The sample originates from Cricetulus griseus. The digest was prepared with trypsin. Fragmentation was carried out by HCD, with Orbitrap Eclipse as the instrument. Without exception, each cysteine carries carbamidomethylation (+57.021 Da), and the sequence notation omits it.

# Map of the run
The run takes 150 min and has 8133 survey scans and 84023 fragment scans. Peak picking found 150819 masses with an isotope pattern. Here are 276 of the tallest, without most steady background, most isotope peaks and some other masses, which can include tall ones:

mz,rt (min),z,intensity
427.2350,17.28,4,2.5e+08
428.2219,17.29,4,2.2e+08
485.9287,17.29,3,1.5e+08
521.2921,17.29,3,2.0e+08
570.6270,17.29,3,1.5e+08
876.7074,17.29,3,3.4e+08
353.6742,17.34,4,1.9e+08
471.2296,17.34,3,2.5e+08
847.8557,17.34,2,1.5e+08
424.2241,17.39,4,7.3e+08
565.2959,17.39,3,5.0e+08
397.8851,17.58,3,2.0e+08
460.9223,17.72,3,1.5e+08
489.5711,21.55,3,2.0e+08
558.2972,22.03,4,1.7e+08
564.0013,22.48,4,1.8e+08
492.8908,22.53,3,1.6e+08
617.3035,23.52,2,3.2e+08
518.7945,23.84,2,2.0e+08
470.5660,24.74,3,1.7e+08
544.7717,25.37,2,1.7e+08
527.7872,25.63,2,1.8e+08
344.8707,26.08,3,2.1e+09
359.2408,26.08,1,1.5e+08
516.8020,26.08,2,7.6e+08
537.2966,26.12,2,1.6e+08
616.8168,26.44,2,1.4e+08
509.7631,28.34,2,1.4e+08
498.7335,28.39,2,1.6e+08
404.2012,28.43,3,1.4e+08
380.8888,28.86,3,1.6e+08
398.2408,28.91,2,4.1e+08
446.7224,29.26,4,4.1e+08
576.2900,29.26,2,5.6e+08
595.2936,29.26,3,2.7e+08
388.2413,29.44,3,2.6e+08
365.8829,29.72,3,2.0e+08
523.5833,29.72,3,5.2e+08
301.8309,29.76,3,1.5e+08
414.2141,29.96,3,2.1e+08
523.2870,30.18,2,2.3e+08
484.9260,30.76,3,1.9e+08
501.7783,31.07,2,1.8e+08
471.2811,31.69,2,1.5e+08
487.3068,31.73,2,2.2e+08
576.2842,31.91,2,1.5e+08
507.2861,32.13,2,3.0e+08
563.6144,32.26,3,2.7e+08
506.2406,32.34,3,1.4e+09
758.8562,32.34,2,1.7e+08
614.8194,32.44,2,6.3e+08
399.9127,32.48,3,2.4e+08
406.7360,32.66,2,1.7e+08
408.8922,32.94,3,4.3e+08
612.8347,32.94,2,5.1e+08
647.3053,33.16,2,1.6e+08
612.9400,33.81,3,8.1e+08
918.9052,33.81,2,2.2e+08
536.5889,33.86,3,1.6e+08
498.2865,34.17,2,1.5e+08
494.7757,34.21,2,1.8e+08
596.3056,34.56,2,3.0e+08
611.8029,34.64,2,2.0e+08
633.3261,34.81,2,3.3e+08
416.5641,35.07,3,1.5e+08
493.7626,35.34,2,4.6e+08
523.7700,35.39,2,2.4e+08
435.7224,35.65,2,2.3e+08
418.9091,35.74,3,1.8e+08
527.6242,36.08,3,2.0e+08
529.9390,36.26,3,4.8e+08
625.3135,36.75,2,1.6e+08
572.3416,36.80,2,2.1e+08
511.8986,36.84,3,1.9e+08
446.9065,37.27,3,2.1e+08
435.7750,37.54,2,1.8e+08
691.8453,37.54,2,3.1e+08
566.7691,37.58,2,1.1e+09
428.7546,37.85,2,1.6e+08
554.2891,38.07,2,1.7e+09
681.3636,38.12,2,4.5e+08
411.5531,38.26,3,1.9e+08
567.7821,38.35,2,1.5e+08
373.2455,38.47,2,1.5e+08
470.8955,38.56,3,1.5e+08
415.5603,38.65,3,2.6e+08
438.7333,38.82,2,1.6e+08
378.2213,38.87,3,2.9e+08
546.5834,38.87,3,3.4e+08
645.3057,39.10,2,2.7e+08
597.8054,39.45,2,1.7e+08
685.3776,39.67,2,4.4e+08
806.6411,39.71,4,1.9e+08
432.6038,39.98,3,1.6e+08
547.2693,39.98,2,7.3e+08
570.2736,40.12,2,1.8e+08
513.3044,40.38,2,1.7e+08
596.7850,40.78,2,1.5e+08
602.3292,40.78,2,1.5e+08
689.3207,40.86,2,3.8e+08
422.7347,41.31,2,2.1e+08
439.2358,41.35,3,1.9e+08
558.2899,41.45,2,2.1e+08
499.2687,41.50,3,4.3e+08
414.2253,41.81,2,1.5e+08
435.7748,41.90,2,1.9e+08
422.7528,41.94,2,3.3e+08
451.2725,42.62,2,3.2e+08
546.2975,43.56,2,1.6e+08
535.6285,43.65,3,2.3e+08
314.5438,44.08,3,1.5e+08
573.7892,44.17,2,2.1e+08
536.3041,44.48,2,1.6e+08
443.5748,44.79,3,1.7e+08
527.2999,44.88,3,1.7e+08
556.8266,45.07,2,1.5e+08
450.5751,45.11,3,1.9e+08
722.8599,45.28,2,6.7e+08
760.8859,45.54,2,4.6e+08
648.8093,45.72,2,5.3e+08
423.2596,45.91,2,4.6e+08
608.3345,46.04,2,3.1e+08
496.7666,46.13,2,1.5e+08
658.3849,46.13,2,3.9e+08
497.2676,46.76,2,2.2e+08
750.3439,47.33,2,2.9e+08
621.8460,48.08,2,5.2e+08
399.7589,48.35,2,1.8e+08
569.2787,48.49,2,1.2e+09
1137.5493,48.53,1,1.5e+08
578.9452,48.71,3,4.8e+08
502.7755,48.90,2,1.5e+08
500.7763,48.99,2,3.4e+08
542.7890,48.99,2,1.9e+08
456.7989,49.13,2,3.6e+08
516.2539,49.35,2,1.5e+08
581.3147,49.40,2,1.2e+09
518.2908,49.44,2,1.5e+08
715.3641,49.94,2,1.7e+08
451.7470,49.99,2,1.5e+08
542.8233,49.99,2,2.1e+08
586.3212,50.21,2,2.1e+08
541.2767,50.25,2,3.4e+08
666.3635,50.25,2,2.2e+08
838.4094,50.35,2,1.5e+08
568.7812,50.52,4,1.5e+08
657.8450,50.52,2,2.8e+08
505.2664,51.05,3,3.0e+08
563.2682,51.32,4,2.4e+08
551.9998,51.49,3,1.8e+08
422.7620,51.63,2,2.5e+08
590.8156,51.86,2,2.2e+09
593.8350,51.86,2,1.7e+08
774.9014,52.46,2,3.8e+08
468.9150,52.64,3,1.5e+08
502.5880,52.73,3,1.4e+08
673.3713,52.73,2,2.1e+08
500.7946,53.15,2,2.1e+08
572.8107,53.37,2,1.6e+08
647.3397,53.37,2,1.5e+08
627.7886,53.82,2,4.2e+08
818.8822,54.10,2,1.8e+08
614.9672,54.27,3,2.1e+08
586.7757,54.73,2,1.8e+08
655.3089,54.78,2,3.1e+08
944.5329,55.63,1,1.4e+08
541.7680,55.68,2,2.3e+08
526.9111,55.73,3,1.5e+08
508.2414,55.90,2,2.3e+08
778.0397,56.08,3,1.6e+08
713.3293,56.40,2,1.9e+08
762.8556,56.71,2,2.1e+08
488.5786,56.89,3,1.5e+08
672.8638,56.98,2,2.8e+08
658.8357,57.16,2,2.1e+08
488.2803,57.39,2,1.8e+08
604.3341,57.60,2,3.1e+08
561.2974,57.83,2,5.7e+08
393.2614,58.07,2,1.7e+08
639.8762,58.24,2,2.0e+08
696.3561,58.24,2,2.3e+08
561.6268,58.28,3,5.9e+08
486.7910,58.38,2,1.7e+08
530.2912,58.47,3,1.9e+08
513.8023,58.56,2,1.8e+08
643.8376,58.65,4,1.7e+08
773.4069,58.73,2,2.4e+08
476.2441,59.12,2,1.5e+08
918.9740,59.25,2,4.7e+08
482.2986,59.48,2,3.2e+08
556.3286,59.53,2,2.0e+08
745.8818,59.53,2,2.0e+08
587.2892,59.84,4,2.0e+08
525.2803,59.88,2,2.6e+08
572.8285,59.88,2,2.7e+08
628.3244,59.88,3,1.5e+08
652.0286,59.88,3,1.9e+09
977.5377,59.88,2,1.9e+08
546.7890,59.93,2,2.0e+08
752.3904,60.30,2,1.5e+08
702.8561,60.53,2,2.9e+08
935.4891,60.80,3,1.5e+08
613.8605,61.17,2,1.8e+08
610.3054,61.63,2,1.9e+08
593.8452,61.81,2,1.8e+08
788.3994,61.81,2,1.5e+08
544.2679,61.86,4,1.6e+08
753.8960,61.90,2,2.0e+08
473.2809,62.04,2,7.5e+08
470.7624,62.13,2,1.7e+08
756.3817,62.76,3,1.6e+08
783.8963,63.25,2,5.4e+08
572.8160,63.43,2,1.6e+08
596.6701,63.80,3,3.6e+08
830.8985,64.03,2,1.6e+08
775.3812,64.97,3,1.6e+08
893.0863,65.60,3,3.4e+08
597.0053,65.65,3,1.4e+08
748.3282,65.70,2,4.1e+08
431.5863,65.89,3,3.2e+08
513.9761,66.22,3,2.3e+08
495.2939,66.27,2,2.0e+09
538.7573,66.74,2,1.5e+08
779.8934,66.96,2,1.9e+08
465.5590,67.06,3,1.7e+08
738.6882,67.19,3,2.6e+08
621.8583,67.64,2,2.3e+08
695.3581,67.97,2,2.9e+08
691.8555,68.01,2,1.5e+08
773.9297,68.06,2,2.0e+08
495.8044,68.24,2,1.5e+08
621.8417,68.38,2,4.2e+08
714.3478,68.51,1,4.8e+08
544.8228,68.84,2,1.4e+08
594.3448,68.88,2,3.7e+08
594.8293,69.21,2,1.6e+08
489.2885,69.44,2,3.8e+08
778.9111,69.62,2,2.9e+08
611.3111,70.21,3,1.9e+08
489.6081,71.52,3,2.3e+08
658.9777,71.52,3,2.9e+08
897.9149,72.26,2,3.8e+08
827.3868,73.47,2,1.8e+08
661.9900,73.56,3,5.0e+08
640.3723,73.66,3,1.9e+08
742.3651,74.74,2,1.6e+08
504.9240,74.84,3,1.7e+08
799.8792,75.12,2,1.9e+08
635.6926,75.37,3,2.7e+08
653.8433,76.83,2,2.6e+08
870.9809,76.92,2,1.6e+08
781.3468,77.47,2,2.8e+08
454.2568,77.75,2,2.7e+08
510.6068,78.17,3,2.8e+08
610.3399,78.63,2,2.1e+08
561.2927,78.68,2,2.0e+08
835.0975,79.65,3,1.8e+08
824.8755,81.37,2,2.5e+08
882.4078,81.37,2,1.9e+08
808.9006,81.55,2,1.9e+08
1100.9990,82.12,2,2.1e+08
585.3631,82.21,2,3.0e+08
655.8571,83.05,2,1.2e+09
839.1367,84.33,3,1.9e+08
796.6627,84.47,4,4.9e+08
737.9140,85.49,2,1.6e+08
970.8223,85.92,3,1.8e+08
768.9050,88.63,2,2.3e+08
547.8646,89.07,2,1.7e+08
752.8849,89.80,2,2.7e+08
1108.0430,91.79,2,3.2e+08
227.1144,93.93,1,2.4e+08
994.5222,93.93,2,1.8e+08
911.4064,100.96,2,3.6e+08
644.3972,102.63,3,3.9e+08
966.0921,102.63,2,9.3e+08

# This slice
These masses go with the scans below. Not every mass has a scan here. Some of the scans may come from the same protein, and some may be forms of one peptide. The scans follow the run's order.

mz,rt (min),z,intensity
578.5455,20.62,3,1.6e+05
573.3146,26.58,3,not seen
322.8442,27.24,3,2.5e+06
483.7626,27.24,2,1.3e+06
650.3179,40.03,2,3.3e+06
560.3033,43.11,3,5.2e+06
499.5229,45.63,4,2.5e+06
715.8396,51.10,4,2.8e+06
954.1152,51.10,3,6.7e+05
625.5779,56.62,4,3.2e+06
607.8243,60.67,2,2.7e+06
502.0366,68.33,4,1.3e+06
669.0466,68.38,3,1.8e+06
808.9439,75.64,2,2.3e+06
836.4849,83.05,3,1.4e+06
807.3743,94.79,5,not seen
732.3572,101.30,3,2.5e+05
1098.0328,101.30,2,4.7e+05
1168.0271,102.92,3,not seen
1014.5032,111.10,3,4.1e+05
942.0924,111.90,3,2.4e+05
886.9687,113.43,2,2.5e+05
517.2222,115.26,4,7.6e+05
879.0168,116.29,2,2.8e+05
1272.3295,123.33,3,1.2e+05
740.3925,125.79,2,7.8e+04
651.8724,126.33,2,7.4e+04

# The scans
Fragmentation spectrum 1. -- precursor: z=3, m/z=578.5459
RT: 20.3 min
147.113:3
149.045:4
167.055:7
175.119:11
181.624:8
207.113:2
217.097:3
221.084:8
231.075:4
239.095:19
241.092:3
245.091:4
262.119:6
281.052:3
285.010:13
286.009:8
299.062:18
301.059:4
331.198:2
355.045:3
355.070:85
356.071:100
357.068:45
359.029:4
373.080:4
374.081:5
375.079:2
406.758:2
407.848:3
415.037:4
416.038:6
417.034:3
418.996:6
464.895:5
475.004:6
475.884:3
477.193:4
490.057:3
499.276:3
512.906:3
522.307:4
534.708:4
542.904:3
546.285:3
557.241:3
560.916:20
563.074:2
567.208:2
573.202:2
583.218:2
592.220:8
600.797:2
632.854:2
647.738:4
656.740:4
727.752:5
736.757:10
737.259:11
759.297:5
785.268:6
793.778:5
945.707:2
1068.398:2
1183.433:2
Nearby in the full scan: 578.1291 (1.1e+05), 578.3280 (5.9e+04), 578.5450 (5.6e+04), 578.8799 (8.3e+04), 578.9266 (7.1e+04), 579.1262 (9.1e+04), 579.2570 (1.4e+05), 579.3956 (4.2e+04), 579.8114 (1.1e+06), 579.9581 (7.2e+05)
Best match: FNCEDN(+0.98)GHSDSCYK
Conf.: 90%
Not ruled out: n/a
Source protein: Cytochrome c oxidase assembly factor 7 (LOC100756398, G3GW05)
Peak identities:
147.113	y1
245.091	b2-NH3
262.119	b2
477.193	y8²⁺
534.708	y9²⁺
557.241	y4
583.218	y10-H2O²⁺
592.220	y10²⁺
647.738	y11-H2O²⁺
656.740	y11²⁺
727.752	y12-H2O²⁺
736.757	y12²⁺
737.259	y12²⁺ M+1
759.297	y6
793.778	y13²⁺
1068.398	y9
1183.433	y10

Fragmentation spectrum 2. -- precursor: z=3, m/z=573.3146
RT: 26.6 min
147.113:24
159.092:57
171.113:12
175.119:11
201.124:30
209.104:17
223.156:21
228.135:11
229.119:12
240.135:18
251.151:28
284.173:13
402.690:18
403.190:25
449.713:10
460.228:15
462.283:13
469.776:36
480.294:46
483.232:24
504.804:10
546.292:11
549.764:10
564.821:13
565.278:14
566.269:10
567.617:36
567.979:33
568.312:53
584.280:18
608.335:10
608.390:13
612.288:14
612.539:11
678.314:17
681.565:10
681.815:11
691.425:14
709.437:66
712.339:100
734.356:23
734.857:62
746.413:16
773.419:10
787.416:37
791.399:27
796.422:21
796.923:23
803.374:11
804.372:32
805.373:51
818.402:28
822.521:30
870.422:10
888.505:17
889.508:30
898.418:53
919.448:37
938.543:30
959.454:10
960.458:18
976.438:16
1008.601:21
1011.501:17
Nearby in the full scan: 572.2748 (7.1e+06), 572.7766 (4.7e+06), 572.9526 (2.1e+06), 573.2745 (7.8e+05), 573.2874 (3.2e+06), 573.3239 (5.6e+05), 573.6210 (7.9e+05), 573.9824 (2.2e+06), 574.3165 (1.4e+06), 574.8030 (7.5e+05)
Best match: none found
Part of the spectrum fits: RNPDTQWITKPVHK/3 at m/z 573.98, with y1 147.113, y2 284.173, y4 480.294, b4 483.232, b5 584.280, y5 608.390, y6 709.437, b6 712.339, y7 822.521, b7 898.418, y8 1008.601, b8 1011.501

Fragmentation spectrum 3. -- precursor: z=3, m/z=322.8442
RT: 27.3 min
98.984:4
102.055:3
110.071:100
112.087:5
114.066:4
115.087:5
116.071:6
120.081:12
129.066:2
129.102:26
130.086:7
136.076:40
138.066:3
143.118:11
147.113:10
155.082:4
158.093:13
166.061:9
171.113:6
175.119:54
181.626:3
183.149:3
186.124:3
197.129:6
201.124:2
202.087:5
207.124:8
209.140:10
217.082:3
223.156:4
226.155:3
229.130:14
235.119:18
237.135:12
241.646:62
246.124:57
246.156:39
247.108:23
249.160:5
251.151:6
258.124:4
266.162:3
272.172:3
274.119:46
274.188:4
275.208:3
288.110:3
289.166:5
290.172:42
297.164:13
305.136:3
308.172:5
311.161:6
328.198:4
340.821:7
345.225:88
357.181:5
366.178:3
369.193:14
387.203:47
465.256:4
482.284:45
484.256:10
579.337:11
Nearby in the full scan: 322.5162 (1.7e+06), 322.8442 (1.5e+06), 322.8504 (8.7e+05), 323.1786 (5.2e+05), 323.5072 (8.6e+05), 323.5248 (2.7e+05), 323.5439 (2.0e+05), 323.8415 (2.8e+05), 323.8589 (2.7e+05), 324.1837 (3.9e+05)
Best match: (-17.03)-QYLPHVAR
Conf.: 99%
Not ruled out: n/a
Source protein: Surfeit locus protein 4 (Surf4, A0A8C2N094)
Peak identities:
110.071	Imm-H
112.087	Imm-R-NH3
136.076	Imm-Y
143.118	internal VA-CO
158.093	y1-NH3
171.113	internal VA
175.119	y1
207.124	internal PH-CO
209.140	internal HV-CO
229.130	y2-NH3
235.119	internal PH
237.135	internal HV
241.646	y4²⁺
246.156	y2
247.108	a2
290.172	y5²⁺
308.172	internal HVA
328.198	y3-NH3
345.225	y3
465.256	y4-NH3
482.284	y4
579.337	y5

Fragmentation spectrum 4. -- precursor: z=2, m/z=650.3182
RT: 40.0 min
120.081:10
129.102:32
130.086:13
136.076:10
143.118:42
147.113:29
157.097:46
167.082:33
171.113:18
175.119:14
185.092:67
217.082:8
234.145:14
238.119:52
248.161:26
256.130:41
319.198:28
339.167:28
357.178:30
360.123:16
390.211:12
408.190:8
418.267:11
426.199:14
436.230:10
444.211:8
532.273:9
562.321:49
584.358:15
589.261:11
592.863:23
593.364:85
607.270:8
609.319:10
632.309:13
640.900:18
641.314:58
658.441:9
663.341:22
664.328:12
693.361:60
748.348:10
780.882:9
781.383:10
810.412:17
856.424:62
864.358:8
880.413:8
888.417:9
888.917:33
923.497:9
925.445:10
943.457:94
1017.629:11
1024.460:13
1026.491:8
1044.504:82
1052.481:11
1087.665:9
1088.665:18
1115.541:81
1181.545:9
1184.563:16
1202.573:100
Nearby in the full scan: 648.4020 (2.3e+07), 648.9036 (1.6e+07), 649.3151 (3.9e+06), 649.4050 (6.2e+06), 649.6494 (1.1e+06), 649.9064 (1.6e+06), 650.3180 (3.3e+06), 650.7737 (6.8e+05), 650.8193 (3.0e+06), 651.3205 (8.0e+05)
Best match: PSATSYMGSVATK
Conf.: 99%
Not ruled out: n/a
Source protein: Protein Wiz (Wiz, A0A9J7G5M5)
Peak identities:
129.102	y1-H2O
130.086	y1-NH3
136.076	Imm-Y
143.118	internal VA-CO
147.113	y1
157.097	a2
167.082	b2-H2O
171.113	internal VA
185.092	b2
238.119	b3-H2O
248.161	y2
256.130	b3
319.198	y3
339.167	b4-H2O
357.178	b4
418.267	y4
426.199	b5-H2O
444.211	b5
562.321	y6
589.261	b6-H2O
607.270	b6
641.314	p-H2O²⁺
693.361	y7
856.424	y8
864.358	b9-H2O
925.445	y9-H2O
943.457	y9
1026.491	y10-H2O
1044.504	y10
1052.481	b11
1115.541	y11
1184.563	y12-H2O
1202.573	y12

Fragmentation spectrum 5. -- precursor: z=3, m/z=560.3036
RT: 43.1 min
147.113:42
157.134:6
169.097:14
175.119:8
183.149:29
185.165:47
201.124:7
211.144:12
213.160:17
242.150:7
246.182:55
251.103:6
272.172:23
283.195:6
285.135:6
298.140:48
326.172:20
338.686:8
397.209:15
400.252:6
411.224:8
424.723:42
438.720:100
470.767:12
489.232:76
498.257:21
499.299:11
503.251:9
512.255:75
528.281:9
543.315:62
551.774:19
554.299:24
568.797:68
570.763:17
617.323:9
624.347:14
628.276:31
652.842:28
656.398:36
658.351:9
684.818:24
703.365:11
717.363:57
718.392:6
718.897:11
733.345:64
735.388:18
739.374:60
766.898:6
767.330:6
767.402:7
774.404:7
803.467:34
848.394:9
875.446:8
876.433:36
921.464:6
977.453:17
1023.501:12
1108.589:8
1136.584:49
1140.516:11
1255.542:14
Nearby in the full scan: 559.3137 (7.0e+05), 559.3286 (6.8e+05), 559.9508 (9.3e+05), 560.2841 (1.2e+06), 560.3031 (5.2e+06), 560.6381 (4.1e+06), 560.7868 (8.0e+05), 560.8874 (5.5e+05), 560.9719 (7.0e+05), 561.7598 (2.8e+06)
Best match: RPLQEDHFLPAEVK
Conf.: 99%
Not ruled out: n/a
Source protein: Protein Wiz (Wiz, A0A9J7G5M5)
Peak identities:
147.113	y1
169.097	internal PA
175.119	b3-H2O²⁺
183.149	internal PL-CO
211.144	internal PL
242.150	internal LQ
246.182	y2
285.135	internal HF
298.140	internal PAE
397.209	internal PAEV
411.224	internal LPAE
438.720	b7²⁺
470.767	y8²⁺
503.251	b8-H2O²⁺
512.255	b8²⁺
528.281	y9²⁺
543.315	y5
554.299	p-H2O³⁺
568.797	b9²⁺
617.323	b10²⁺
624.347	b5
652.842	b11²⁺
656.398	y6
717.363	b12²⁺
739.374	b6
766.898	b13²⁺
767.402	b13²⁺ M+1
803.467	y7
876.433	b7
1023.501	b8
1108.589	a9
1136.584	b9

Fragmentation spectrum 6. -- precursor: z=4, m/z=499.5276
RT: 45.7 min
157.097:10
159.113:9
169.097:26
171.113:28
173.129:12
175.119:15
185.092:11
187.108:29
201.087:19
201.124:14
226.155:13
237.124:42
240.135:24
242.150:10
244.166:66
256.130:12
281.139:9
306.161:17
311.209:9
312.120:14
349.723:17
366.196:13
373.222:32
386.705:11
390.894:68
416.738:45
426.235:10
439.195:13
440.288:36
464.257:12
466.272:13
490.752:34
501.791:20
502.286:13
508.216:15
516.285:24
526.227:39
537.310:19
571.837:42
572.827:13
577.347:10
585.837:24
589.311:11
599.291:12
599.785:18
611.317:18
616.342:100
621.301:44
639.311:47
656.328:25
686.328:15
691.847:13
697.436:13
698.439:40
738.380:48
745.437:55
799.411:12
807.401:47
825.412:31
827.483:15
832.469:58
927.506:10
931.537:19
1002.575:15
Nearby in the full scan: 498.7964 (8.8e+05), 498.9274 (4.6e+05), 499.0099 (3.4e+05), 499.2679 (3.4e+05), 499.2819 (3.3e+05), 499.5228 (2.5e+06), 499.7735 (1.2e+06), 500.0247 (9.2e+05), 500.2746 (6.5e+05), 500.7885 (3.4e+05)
Best match: DVSHSIVSPAAVSPAHPVPK
Conf.: 90%
Not ruled out: n/a
Source protein: Methionine aminopeptidase (Metap1d, G3GUB5)
Peak identities:
157.097	internal SP-CO
169.097	internal PA
171.113	internal AV
173.129	internal SI-CO
185.092	internal SP
187.108	a2
201.124	internal SI
226.155	y2-H2O
240.135	internal PAA
242.150	internal AAV
244.166	y2
256.130	internal SPA
373.222	y7²⁺
390.894	y12³⁺
416.738	y8²⁺
426.235	internal PAAVS
439.195	b4
440.288	y4
466.272	y9²⁺
501.791	y10²⁺
508.216	b5-H2O
526.227	b5
537.310	y11²⁺
577.347	y5
585.837	y12²⁺
611.317	a6
621.301	b6-H2O
639.311	b6
738.380	b7
745.437	y7
807.401	b8-H2O
825.412	b8
832.469	y8
931.537	y9
1002.575	y10

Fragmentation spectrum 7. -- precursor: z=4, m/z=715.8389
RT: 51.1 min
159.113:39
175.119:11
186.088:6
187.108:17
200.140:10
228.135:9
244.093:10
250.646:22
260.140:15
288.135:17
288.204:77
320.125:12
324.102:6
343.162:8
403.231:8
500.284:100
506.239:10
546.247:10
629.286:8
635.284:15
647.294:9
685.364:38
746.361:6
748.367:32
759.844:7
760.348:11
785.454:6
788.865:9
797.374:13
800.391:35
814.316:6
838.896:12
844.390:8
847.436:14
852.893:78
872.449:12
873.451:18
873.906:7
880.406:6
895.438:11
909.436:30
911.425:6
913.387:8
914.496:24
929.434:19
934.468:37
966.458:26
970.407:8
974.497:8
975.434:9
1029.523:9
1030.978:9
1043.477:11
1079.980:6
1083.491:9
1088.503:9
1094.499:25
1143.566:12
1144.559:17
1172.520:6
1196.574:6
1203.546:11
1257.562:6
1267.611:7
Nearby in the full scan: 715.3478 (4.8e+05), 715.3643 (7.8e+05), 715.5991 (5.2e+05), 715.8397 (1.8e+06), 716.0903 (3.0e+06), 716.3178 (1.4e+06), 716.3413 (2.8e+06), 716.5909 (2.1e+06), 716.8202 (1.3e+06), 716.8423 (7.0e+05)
Best match: SVESCHNVGLLAHDGQINEDGQPDLR
Conf.: 99%
Not ruled out: n/a
Source protein: Cytochrome c oxidase assembly factor 7 (LOC100756398, G3GW05)
Peak identities:
159.113	a2
175.119	y1
186.088	internal GQ
187.108	b2
200.140	internal IN-CO
228.135	internal IN
244.093	internal NE
250.646	y4²⁺
288.204	y2
403.231	y3
500.284	y4
685.364	y6
760.348	b14²⁺
788.865	b15²⁺
797.374	y14²⁺
800.391	y7
814.316	b7
852.893	b16²⁺
909.436	b17²⁺
911.425	y8-H2O
913.387	b8
929.434	y8
966.458	b18²⁺
970.407	b9
1030.978	b19²⁺
1043.477	y9
1079.980	b20-NH3²⁺
1083.491	b10
1172.520	b22-NH3²⁺
1196.574	b11
1267.611	b12

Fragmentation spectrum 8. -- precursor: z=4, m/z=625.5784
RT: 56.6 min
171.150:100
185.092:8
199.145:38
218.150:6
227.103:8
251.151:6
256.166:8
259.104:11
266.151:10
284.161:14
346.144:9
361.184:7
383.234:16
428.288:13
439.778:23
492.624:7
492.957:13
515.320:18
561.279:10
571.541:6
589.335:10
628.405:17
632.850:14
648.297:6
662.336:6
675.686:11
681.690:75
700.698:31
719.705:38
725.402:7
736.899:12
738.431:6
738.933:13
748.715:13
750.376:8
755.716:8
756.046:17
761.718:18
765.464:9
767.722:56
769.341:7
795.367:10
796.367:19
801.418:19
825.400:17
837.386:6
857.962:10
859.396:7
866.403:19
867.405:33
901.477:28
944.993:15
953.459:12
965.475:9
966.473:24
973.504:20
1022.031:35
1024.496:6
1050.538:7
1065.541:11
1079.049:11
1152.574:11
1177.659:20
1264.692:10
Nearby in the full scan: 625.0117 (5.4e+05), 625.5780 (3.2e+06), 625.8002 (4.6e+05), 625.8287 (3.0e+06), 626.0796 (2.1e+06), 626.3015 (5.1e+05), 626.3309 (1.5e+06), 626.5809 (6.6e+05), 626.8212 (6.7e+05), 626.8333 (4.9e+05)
Best match: VVGSGGPGSSLEAHSPSDLHISPLAK
Conf.: 99%
Not ruled out: n/a
Source protein: Protein Wiz (Wiz, A0A9J7G5M5)
Peak identities:
171.150	a2
185.092	internal SP
199.145	b2
218.150	y2
251.151	internal LH
256.166	b3
259.104	internal GSGG
383.234	y7²⁺
428.288	y4
439.778	y8²⁺
515.320	y5
589.335	y11²⁺
628.405	y6
632.850	y12²⁺
662.336	b21³⁺
681.690	y20³⁺
700.698	y21³⁺
719.705	y22³⁺
736.899	y14²⁺
748.715	y23³⁺
765.464	y7
767.722	y24³⁺
801.418	y15²⁺
857.962	y16²⁺
901.477	y17²⁺
944.993	y18²⁺
973.504	y19²⁺
1022.031	y20²⁺
1050.538	y21²⁺
1079.049	y22²⁺
1177.659	y11
1264.692	y12

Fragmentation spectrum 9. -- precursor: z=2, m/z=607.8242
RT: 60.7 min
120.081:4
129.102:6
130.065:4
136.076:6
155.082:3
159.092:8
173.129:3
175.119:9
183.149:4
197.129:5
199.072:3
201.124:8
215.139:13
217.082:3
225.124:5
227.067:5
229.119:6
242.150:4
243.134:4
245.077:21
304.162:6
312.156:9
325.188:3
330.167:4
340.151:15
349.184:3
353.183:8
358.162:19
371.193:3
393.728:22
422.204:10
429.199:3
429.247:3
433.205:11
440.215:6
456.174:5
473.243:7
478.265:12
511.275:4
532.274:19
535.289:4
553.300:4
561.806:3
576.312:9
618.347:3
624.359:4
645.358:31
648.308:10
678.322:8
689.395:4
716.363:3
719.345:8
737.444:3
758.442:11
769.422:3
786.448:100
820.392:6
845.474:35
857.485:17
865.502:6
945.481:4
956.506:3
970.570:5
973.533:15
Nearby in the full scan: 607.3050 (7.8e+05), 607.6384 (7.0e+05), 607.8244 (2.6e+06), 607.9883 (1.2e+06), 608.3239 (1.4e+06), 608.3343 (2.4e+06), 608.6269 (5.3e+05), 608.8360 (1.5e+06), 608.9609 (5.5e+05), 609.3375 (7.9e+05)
Best match: EDLAPLNLSSR
Conf.: 99%
Not ruled out: n/a
Source protein: Protein Wiz (Wiz, A0A9J7G5M5)
Peak identities:
173.129	internal LS-CO
175.119	y1
201.124	internal LS
217.082	a2
227.067	b2-H2O
229.119	internal DL
245.077	b2
325.188	internal PLN
330.167	a3
340.151	b3-H2O
349.184	y3
358.162	b3
393.728	y7²⁺
429.199	b4
429.247	y8²⁺
576.312	y5
689.395	y6
769.422	y7-NH3
786.448	y7
857.485	y8
970.570	y9

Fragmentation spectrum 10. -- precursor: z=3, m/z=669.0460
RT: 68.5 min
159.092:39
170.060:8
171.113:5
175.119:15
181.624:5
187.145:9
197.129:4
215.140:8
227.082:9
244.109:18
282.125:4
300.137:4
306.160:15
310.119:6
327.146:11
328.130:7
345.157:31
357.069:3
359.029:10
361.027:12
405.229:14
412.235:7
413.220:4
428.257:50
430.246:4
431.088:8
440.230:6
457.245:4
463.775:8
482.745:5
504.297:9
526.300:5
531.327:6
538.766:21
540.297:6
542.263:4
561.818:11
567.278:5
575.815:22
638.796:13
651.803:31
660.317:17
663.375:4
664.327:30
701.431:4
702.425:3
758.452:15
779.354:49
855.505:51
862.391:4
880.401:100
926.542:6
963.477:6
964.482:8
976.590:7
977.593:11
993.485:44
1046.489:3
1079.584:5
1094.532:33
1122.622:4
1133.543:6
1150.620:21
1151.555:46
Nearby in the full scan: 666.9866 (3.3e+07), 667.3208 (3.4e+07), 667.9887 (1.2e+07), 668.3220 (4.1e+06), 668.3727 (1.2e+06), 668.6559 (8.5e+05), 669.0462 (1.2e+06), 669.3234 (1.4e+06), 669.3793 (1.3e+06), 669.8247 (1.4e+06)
Best match: DSDKRPPLGLAPGGLSLVGR
Conf.: 90%
Not ruled out: n/a
Source protein: Protein Wiz (Wiz, A0A9J7G5M5)
Peak identities:
175.119	y1
428.257	y9²⁺
463.775	y10²⁺
531.327	y5
540.297	b10²⁺
575.815	b11²⁺
663.375	p-NH3³⁺
701.431	y7
702.425	y15²⁺
758.452	y8
855.505	y9
926.542	y10
1079.584	b10
1122.622	a11
1150.620	b11

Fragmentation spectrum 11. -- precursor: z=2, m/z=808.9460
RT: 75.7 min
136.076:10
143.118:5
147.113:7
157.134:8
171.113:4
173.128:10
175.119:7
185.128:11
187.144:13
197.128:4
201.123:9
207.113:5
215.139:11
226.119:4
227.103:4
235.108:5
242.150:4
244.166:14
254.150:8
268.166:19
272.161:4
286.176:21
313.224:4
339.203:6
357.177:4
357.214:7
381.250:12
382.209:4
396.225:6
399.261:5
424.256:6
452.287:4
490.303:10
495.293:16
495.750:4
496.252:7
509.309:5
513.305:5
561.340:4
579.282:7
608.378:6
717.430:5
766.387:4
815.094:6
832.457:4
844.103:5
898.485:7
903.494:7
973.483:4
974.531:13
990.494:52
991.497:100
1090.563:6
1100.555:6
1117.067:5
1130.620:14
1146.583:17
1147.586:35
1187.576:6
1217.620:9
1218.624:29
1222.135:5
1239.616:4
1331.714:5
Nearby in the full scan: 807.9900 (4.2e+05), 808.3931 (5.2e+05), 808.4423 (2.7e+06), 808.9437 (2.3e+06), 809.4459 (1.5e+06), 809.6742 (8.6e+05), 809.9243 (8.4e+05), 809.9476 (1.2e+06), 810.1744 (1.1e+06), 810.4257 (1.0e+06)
Best match: TIALRARNAEYNPK
Conf.: 60%
Not ruled out: other (prob. 40%)
Source protein: TATA-box-binding protein (I79_012434, G3HNU0), if the peptide is right
Peak identities:
136.076	Imm-Y
147.113	y1
157.134	internal IA-CO
185.128	internal IA
187.144	a2
197.128	b2-H2O
215.139	b2
244.166	y2
268.166	b3-H2O
286.176	b3
381.250	b4-H2O
399.261	b4
496.252	y8²⁺
973.483	y8-H2O
991.497	y8
1218.624	y10
1331.714	y11

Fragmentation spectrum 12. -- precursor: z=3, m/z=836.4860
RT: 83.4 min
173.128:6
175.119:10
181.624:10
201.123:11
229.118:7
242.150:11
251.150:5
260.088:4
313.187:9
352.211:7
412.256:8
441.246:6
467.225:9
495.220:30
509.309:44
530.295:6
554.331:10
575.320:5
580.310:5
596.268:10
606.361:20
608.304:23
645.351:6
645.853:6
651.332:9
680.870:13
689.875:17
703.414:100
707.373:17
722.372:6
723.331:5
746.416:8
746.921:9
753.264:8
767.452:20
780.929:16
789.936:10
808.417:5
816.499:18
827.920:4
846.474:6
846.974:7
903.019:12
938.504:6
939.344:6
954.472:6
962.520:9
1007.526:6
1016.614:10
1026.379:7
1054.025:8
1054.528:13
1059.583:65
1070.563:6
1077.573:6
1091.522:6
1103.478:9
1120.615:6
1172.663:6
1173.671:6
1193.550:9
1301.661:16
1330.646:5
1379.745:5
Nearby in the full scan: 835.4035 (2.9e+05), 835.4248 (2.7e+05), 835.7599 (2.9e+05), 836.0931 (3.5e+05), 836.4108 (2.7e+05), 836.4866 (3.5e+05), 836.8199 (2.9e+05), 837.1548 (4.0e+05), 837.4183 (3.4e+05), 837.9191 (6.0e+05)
Best match: GALAQLGRPPSASTALSLLPPPPPAK
Conf.: 99%
Not ruled out: n/a
Source protein: Protein Wiz (Wiz, A0A9J7G5M5)
Peak identities:
201.123	y2-NH3
242.150	b3
313.187	b4
352.211	y7²⁺
412.256	y4
441.246	b5
509.309	y5
554.331	b6
606.361	y6
645.351	b14-H2O²⁺
645.853	b14-H2O²⁺ M+1
680.870	b15-H2O²⁺
689.875	b15²⁺
703.414	y7
746.416	b16²⁺
746.921	b16²⁺ M+1
767.452	b8
780.929	b17-H2O²⁺
789.936	b17²⁺
816.499	y8
846.474	b18²⁺
846.974	b18²⁺ M+1
903.019	b19²⁺
1016.614	y10
1172.663	b25-NH3²⁺

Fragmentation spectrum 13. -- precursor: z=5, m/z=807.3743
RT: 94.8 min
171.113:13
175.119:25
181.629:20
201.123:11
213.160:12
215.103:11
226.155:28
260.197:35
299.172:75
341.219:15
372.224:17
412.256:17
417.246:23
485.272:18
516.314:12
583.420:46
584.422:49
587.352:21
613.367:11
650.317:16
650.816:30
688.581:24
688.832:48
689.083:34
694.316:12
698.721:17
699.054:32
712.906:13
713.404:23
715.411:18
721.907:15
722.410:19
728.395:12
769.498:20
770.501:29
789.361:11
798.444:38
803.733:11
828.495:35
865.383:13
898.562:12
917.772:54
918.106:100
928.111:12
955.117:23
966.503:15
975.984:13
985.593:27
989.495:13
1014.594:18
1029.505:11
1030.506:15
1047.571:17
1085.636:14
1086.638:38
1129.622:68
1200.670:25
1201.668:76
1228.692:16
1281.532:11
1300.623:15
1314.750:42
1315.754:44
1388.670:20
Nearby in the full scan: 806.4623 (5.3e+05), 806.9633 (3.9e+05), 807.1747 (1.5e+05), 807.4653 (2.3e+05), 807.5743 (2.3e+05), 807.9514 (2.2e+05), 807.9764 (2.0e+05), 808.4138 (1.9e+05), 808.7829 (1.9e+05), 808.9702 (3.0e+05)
Best match: unknown
Part of the spectrum fits: VAQLDTSQWPLLLK/2 at m/z 806.46, with b2 171.113, y2 260.197, b3 299.172, b4 412.256, y5 583.420, y6 769.498, b9 1029.505, y9 1085.636, y10 1200.670

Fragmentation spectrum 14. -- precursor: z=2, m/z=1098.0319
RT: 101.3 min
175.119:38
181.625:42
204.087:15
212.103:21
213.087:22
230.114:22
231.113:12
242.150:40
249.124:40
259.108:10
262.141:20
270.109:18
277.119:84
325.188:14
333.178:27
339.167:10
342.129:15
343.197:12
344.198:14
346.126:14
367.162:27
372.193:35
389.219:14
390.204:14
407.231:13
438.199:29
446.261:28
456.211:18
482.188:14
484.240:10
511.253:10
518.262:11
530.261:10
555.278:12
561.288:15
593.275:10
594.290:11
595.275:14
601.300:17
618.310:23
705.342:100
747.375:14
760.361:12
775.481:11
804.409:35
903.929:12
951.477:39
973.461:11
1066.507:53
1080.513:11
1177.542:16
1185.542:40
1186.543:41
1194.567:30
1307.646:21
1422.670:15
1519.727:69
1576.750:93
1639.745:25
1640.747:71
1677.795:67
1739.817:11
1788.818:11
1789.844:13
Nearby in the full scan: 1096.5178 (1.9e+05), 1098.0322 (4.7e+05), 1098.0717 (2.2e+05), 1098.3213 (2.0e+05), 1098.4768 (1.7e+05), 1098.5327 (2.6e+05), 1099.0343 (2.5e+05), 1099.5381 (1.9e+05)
Best match: EFLQTGPDLQDFVSGDLADK
Conf.: 99%
Not ruled out: n/a
Source protein: Lipoyl synthase, mitochondrial (Lias, A0A9J7F432)
Peak identities:
212.103	internal QT-H2O
213.087	internal PD
230.114	internal QT
242.150	internal LQ
249.124	a2
259.108	b2-H2O
262.141	y2
270.109	internal GPD
277.119	b2
325.188	internal LQT-H2O
333.178	y3
343.197	internal LQT
372.193	b3-H2O
389.219	internal FLQ
390.204	b3
446.261	y4
518.262	b4
561.288	y5
601.300	b5-H2O
618.310	y6
705.342	y7
760.361	y14²⁺
804.409	y8
951.477	y9
1066.507	y10
1177.542	y11-NH3
1194.567	y11
1307.646	y12
1422.670	y13
1519.727	y14
1576.750	y15
1677.795	y16
1788.818	y17-NH3

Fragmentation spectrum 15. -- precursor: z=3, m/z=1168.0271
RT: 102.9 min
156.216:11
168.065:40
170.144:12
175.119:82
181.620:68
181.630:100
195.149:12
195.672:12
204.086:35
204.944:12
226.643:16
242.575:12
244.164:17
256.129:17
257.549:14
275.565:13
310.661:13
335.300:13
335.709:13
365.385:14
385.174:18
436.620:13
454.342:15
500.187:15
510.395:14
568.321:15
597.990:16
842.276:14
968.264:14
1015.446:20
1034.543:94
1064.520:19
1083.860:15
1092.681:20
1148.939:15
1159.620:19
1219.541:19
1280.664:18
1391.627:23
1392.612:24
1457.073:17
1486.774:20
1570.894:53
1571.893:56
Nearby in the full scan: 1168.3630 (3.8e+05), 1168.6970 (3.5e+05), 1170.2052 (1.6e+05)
Best match: no confident match

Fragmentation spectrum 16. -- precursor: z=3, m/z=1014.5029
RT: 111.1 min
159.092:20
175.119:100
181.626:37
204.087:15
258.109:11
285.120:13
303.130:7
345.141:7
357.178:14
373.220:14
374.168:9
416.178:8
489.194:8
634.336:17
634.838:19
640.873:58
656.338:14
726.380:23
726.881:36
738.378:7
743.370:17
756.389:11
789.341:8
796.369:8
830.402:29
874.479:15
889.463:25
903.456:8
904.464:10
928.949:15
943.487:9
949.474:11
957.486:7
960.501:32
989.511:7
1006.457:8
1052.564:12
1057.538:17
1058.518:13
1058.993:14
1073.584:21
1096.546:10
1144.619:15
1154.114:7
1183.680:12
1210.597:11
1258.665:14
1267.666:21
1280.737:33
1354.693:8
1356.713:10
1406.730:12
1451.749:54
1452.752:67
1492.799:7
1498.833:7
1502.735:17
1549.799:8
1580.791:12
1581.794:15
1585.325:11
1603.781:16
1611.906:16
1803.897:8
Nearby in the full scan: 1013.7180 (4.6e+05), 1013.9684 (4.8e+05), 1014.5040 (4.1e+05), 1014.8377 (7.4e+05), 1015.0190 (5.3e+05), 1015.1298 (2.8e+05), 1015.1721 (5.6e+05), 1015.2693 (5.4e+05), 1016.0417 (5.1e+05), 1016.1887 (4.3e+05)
Best match: QDLSAAGIFWASDVEPSPLNLSSGPEPTR
Conf.: 99%
Not ruled out: n/a
Source protein: Protein Wiz (Wiz, A0A9J7G5M5)
Peak identities:
159.092	Imm-W
175.119	y1
357.178	b3
373.220	y3
634.336	y12²⁺
634.838	y12²⁺ M+1
656.338	y6
726.380	y14²⁺
726.881	y14²⁺ M+1
738.378	b8-H2O
743.370	y7
756.389	b8
830.402	y8
903.456	b9
943.487	y9
1057.538	y10
1267.666	y12
1354.693	y13
1451.749	y14
1452.752	y14 M+1
1580.791	y15
1581.794	y15 M+1
Probably mixed in: SGSAADTQAVADAVTYQLGFHSIELNEPPLVHTAASLFK/4 at m/z 1014.77, with b4 303.130, b5 374.168, b6 489.194, b9 789.341, y8 874.479, y11 1183.680, y12 1280.737

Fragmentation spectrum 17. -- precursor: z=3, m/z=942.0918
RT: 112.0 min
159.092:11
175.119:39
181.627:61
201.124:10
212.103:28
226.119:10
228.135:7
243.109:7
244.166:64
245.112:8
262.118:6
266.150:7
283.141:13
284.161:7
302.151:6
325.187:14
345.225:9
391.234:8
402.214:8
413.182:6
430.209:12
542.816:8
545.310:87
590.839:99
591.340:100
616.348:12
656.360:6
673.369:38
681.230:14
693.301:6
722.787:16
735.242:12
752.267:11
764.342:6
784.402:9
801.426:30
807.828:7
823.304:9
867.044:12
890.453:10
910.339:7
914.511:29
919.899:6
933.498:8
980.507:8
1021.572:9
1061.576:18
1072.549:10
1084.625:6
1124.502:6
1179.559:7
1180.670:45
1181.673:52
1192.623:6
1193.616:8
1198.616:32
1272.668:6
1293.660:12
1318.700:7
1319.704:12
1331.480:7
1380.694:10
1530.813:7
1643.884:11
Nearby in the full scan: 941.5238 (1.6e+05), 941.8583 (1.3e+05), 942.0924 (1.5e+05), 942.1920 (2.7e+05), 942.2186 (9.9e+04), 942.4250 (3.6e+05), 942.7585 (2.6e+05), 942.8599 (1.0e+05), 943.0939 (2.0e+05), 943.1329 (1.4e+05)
Best match: ACDGNYAASCFNLSTMFLQGAPGFPK
Conf.: 99%
Not ruled out: n/a
Source protein: Cytochrome c oxidase assembly factor 7 (LOC100756398, G3GW05)
Peak identities:
226.119	internal GAP
244.166	y2
283.141	internal GAPG
302.151	internal PGF
391.234	y3
545.310	y5
616.348	y6
673.369	y7
681.230	b6
735.242	b7-NH3
752.267	b7
784.402	y8-NH3
801.426	y8
823.304	b8
910.339	b9
914.511	y9
1061.576	y10
1192.623	y11
1193.616	y11 M+1
1293.660	y12
1331.480	b12
1380.694	y13

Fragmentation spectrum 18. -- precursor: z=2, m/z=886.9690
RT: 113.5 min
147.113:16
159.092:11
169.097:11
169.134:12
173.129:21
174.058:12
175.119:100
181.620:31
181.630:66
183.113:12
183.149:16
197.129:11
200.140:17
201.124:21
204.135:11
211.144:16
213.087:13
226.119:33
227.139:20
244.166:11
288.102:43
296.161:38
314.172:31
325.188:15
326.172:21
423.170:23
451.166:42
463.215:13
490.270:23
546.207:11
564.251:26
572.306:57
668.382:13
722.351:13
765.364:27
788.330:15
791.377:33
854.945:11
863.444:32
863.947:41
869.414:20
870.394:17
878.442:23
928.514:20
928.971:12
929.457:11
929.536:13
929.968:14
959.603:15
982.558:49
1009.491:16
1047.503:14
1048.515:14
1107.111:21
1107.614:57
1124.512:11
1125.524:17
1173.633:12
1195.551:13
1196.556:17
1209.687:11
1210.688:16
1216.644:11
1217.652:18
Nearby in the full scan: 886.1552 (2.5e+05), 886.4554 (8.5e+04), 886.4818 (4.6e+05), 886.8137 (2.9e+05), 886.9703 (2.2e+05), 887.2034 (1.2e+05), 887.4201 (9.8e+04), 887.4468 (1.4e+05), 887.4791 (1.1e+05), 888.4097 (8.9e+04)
Best match: (+42.01)-MNYINLPTVLPGSPSK
Conf.: 90%
Not ruled out: n/a
Source protein: Thymidine kinase, cytosolic (TK1, P09768)
Peak identities:
147.113	y1
174.058	b1
288.102	b2
314.172	y3-NH3
325.188	internal NLP
423.170	a3
451.166	b3
564.251	b4
572.306	y6
791.377	b6
982.558	y10
1209.687	y12
1210.688	y12 M+1

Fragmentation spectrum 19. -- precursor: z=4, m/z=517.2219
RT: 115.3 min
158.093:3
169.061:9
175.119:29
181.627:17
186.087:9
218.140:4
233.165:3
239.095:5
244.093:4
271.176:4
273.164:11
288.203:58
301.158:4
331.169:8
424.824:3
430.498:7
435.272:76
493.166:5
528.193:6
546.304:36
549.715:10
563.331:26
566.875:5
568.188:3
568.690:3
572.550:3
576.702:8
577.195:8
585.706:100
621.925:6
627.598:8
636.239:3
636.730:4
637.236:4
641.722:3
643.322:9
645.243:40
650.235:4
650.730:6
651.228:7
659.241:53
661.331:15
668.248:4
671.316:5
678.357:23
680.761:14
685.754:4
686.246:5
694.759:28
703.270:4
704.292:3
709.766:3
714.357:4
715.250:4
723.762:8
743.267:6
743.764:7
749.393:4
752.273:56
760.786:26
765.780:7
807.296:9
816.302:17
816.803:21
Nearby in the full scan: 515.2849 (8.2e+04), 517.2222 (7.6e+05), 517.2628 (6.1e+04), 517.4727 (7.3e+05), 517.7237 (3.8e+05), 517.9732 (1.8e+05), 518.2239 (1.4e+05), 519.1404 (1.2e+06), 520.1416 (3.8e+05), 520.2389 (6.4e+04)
Best match: GQNDLMGTAEDFADQFLR plus a calcium ion in place of two protons (+37.947 Da), site not determined
Conf.: 40%
Not ruled out: other (prob. 60%)
Source protein: Surfeit locus protein 4 (Surf4, A0A8C2N094), if the peptide is right
Peak identities:
158.093	a2
169.061	b2-NH3
175.119	y1
186.087	b2
218.140	y3²⁺
271.176	y2-NH3
288.203	y2
331.169	y5-NH3²⁺
435.272	y3
546.304	y4-NH3
563.331	y4
661.331	y5-NH3
678.357	y5
704.292	y12²⁺
749.393	y6

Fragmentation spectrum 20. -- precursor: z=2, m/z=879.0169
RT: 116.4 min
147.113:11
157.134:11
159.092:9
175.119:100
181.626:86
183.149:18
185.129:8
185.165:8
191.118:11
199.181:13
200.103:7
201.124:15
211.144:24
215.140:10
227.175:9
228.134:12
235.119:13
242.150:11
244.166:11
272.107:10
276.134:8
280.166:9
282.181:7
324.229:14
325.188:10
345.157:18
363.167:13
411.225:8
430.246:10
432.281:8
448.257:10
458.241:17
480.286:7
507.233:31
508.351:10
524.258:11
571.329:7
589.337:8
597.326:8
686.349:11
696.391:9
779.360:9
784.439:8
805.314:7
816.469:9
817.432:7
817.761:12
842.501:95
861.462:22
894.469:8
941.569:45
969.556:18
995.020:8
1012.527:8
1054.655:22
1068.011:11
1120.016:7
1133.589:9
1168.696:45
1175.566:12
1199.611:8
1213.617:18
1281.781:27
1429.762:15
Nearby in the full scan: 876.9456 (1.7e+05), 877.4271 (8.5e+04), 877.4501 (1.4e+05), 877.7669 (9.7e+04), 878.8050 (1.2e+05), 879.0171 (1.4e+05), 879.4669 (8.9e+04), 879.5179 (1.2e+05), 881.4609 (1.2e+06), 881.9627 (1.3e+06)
Best match: AFGSILNLVPLAESVVK
Conf.: 99%
Not ruled out: n/a
Source protein: Thymidine kinase, cytosolic (TK1, P09768)
Peak identities:
147.113	y1
191.118	a2
276.134	b3
282.181	internal PLA
345.157	b4-H2O
363.167	b4
411.225	internal PLAE
432.281	y4
458.241	b5-H2O
571.329	b6-H2O
589.337	b6
597.326	internal PLAESV
686.349	b7-NH3
816.469	b8
842.501	y8
941.569	y9
1054.655	y10
1168.696	y11
1281.781	y12

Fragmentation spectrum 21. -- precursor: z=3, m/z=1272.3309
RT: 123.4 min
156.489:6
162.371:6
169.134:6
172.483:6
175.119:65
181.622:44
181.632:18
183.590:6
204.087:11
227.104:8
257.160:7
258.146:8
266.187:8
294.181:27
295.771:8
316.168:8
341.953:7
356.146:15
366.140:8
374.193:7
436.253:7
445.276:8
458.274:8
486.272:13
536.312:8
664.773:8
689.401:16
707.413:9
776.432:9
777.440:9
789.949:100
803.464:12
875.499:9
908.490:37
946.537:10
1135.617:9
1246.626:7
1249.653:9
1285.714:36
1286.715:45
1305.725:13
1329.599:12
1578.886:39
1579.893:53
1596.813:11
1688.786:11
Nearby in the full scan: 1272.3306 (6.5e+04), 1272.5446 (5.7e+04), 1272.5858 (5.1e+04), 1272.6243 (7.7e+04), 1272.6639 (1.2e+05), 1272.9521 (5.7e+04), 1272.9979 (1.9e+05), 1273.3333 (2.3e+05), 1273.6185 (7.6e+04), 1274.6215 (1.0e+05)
Best match: GPAFLPDPIPWEYIGPEEVEPPVPELAVSPFAVQK
Conf.: 90%
Not ruled out: n/a
Source protein: Putative ATP-dependent RNA helicase DHX57 (Dhx57, A0A9J7H3Y2)
Peak identities:
257.160	y2-H2O
258.146	y2-NH3
294.181	internal PPV
316.168	internal PAF
356.146	internal PEE
445.276	y4
458.274	a5
486.272	b5
536.312	internal PVPEL
689.401	y6
776.432	y7
777.440	y7 M+1
789.949	y15²⁺
875.499	y8
908.490	b9
946.537	y9
1285.714	y12
1286.715	y12 M+1
1578.886	y15
1579.893	y15 M+1
1596.813	b14

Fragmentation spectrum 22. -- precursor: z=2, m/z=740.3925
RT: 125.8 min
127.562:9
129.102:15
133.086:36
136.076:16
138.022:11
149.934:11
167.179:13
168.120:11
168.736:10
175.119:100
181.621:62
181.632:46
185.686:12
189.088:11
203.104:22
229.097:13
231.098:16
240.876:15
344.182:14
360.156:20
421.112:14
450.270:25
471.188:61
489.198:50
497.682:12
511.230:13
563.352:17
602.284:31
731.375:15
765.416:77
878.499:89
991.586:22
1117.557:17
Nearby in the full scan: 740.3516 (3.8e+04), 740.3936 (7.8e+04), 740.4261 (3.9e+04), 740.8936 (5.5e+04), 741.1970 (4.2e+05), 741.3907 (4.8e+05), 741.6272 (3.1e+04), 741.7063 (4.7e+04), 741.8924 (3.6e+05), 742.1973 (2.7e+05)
Best match: (-17.03)-QFTELLSDIGFVK
Conf.: 99%
Not ruled out: n/a
Source protein: Putative ATP-dependent RNA helicase DHX57 (Dhx57, A0A9J7H3Y2)
Peak identities:
129.102	y1-H2O
203.104	internal TE-CO
231.098	internal TE
344.182	internal TEL
360.156	b3
450.270	y4
471.188	b4-H2O
489.198	b4
563.352	y5
602.284	b5
765.416	y7
878.499	y8
991.586	y9

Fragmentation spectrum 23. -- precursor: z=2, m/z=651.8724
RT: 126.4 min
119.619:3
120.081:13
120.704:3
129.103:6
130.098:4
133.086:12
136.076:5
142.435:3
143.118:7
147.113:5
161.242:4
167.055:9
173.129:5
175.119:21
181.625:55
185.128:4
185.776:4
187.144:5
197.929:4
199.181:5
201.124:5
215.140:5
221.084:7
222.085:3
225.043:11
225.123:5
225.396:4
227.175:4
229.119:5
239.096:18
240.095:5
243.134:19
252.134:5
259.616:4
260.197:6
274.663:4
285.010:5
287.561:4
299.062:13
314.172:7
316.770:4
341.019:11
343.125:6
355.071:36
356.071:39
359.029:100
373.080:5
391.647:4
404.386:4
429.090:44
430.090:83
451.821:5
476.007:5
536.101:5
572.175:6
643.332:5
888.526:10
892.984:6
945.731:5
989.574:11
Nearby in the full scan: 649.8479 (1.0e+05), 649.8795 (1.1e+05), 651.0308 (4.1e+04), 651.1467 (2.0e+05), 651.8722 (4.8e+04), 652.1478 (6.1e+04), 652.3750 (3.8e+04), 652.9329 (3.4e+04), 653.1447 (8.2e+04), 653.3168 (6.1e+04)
Best match: (+27.99)-TLATDILMGVLK
Conf.: 30%
Not ruled out: T(+27.99)LATDILMGVLK (prob. 5%); other (prob. 65%)
Source protein: ATP-dependent RNA helicase DHX15 (Dhx15, A0A3L7INC4), if the peptide is right
Peak identities, taking the likeliest candidate:
129.103	y1-H2O
147.113	y1
215.140	a2
225.123	b2-H2O
243.134	b2
260.197	y2
314.172	b3
643.332	b6
888.526	y8
989.574	y9

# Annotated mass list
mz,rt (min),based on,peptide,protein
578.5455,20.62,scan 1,FNCEDN(+0.98)GHSDSCYK,Cytochrome c oxidase assembly factor 7 (G3GW05)
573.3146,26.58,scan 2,unassigned,-
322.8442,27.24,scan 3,(-17.03)-QYLPHVAR,Surf4
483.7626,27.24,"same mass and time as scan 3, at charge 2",(-17.03)-QYLPHVAR,Surf4
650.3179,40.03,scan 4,PSATSYMGSVATK,Wiz
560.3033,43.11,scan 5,RPLQEDHFLPAEVK,Wiz
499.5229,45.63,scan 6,DVSHSIVSPAAVSPAHPVPK,Metap1d
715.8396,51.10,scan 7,SVESCHNVGLLAHDGQINEDGQPDLR,Cytochrome c oxidase assembly factor 7 (G3GW05)
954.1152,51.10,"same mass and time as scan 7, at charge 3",SVESCHNVGLLAHDGQINEDGQPDLR,Cytochrome c oxidase assembly factor 7 (G3GW05)
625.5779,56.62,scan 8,VVGSGGPGSSLEAHSPSDLHISPLAK,Wiz
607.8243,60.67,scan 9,EDLAPLNLSSR,Wiz
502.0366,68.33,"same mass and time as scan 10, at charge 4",DSDKRPPLGLAPGGLSLVGR,Wiz
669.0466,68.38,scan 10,DSDKRPPLGLAPGGLSLVGR,Wiz
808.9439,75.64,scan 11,TIALRARNAEYNPK (uncertain),"TATA-box-binding protein (G3HNU0), if the peptide is right"
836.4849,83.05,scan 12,GALAQLGRPPSASTALSLLPPPPPAK,Wiz
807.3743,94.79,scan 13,unassigned,-
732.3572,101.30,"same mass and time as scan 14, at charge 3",EFLQTGPDLQDFVSGDLADK,Lias
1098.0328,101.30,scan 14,EFLQTGPDLQDFVSGDLADK,Lias
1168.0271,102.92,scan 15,unassigned,-
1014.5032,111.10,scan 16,QDLSAAGIFWASDVEPSPLNLSSGPEPTR,Wiz
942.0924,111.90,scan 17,ACDGNYAASCFNLSTMFLQGAPGFPK,Cytochrome c oxidase assembly factor 7 (G3GW05)
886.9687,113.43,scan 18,(+42.01)-MNYINLPTVLPGSPSK,TK1
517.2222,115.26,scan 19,"GQNDLMGTAEDFADQFLR, carrying a calcium ion in place of two protons (+37.947 Da) at an undetermined site (only a guess)","Surf4, if the peptide is right"
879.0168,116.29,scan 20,AFGSILNLVPLAESVVK,TK1
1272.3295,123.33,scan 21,GPAFLPDPIPWEYIGPEEVEPPVPELAVSPFAVQK,Dhx57
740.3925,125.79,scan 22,(-17.03)-QFTELLSDIGFVK,Dhx57
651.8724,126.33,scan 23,(+27.99)-TLATDILMGVLK (only a guess),"Dhx15, if the peptide is right"

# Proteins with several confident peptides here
- Scans 1, 7 and 17: 3 peptides of Cytochrome c oxidase assembly factor 7 (LOC100756398, G3GW05). These scans cover residues 60-73, 107-132 and 141-166 of its 231 residues.
- Scans 4, 5, 8, 9, 10, 12 and 16: 7 peptides of Protein Wiz (Wiz, A0A9J7G5M5). These scans cover residues 1200-1225, 1241-1269, 1341-1366, 1438-1448, 1572-1598 and 1702-1721 of its 1879 residues.
- Scans 18 and 20: 2 peptides of Thymidine kinase, cytosolic (TK1, P09768). These scans cover residues 1-16 and 132-148 of its 234 residues.
- Scans 21 and 22: 2 peptides of Putative ATP-dependent RNA helicase DHX57 (Dhx57, A0A9J7H3Y2). These scans cover residues 147-181 and 1159-1171 of its 1380 residues.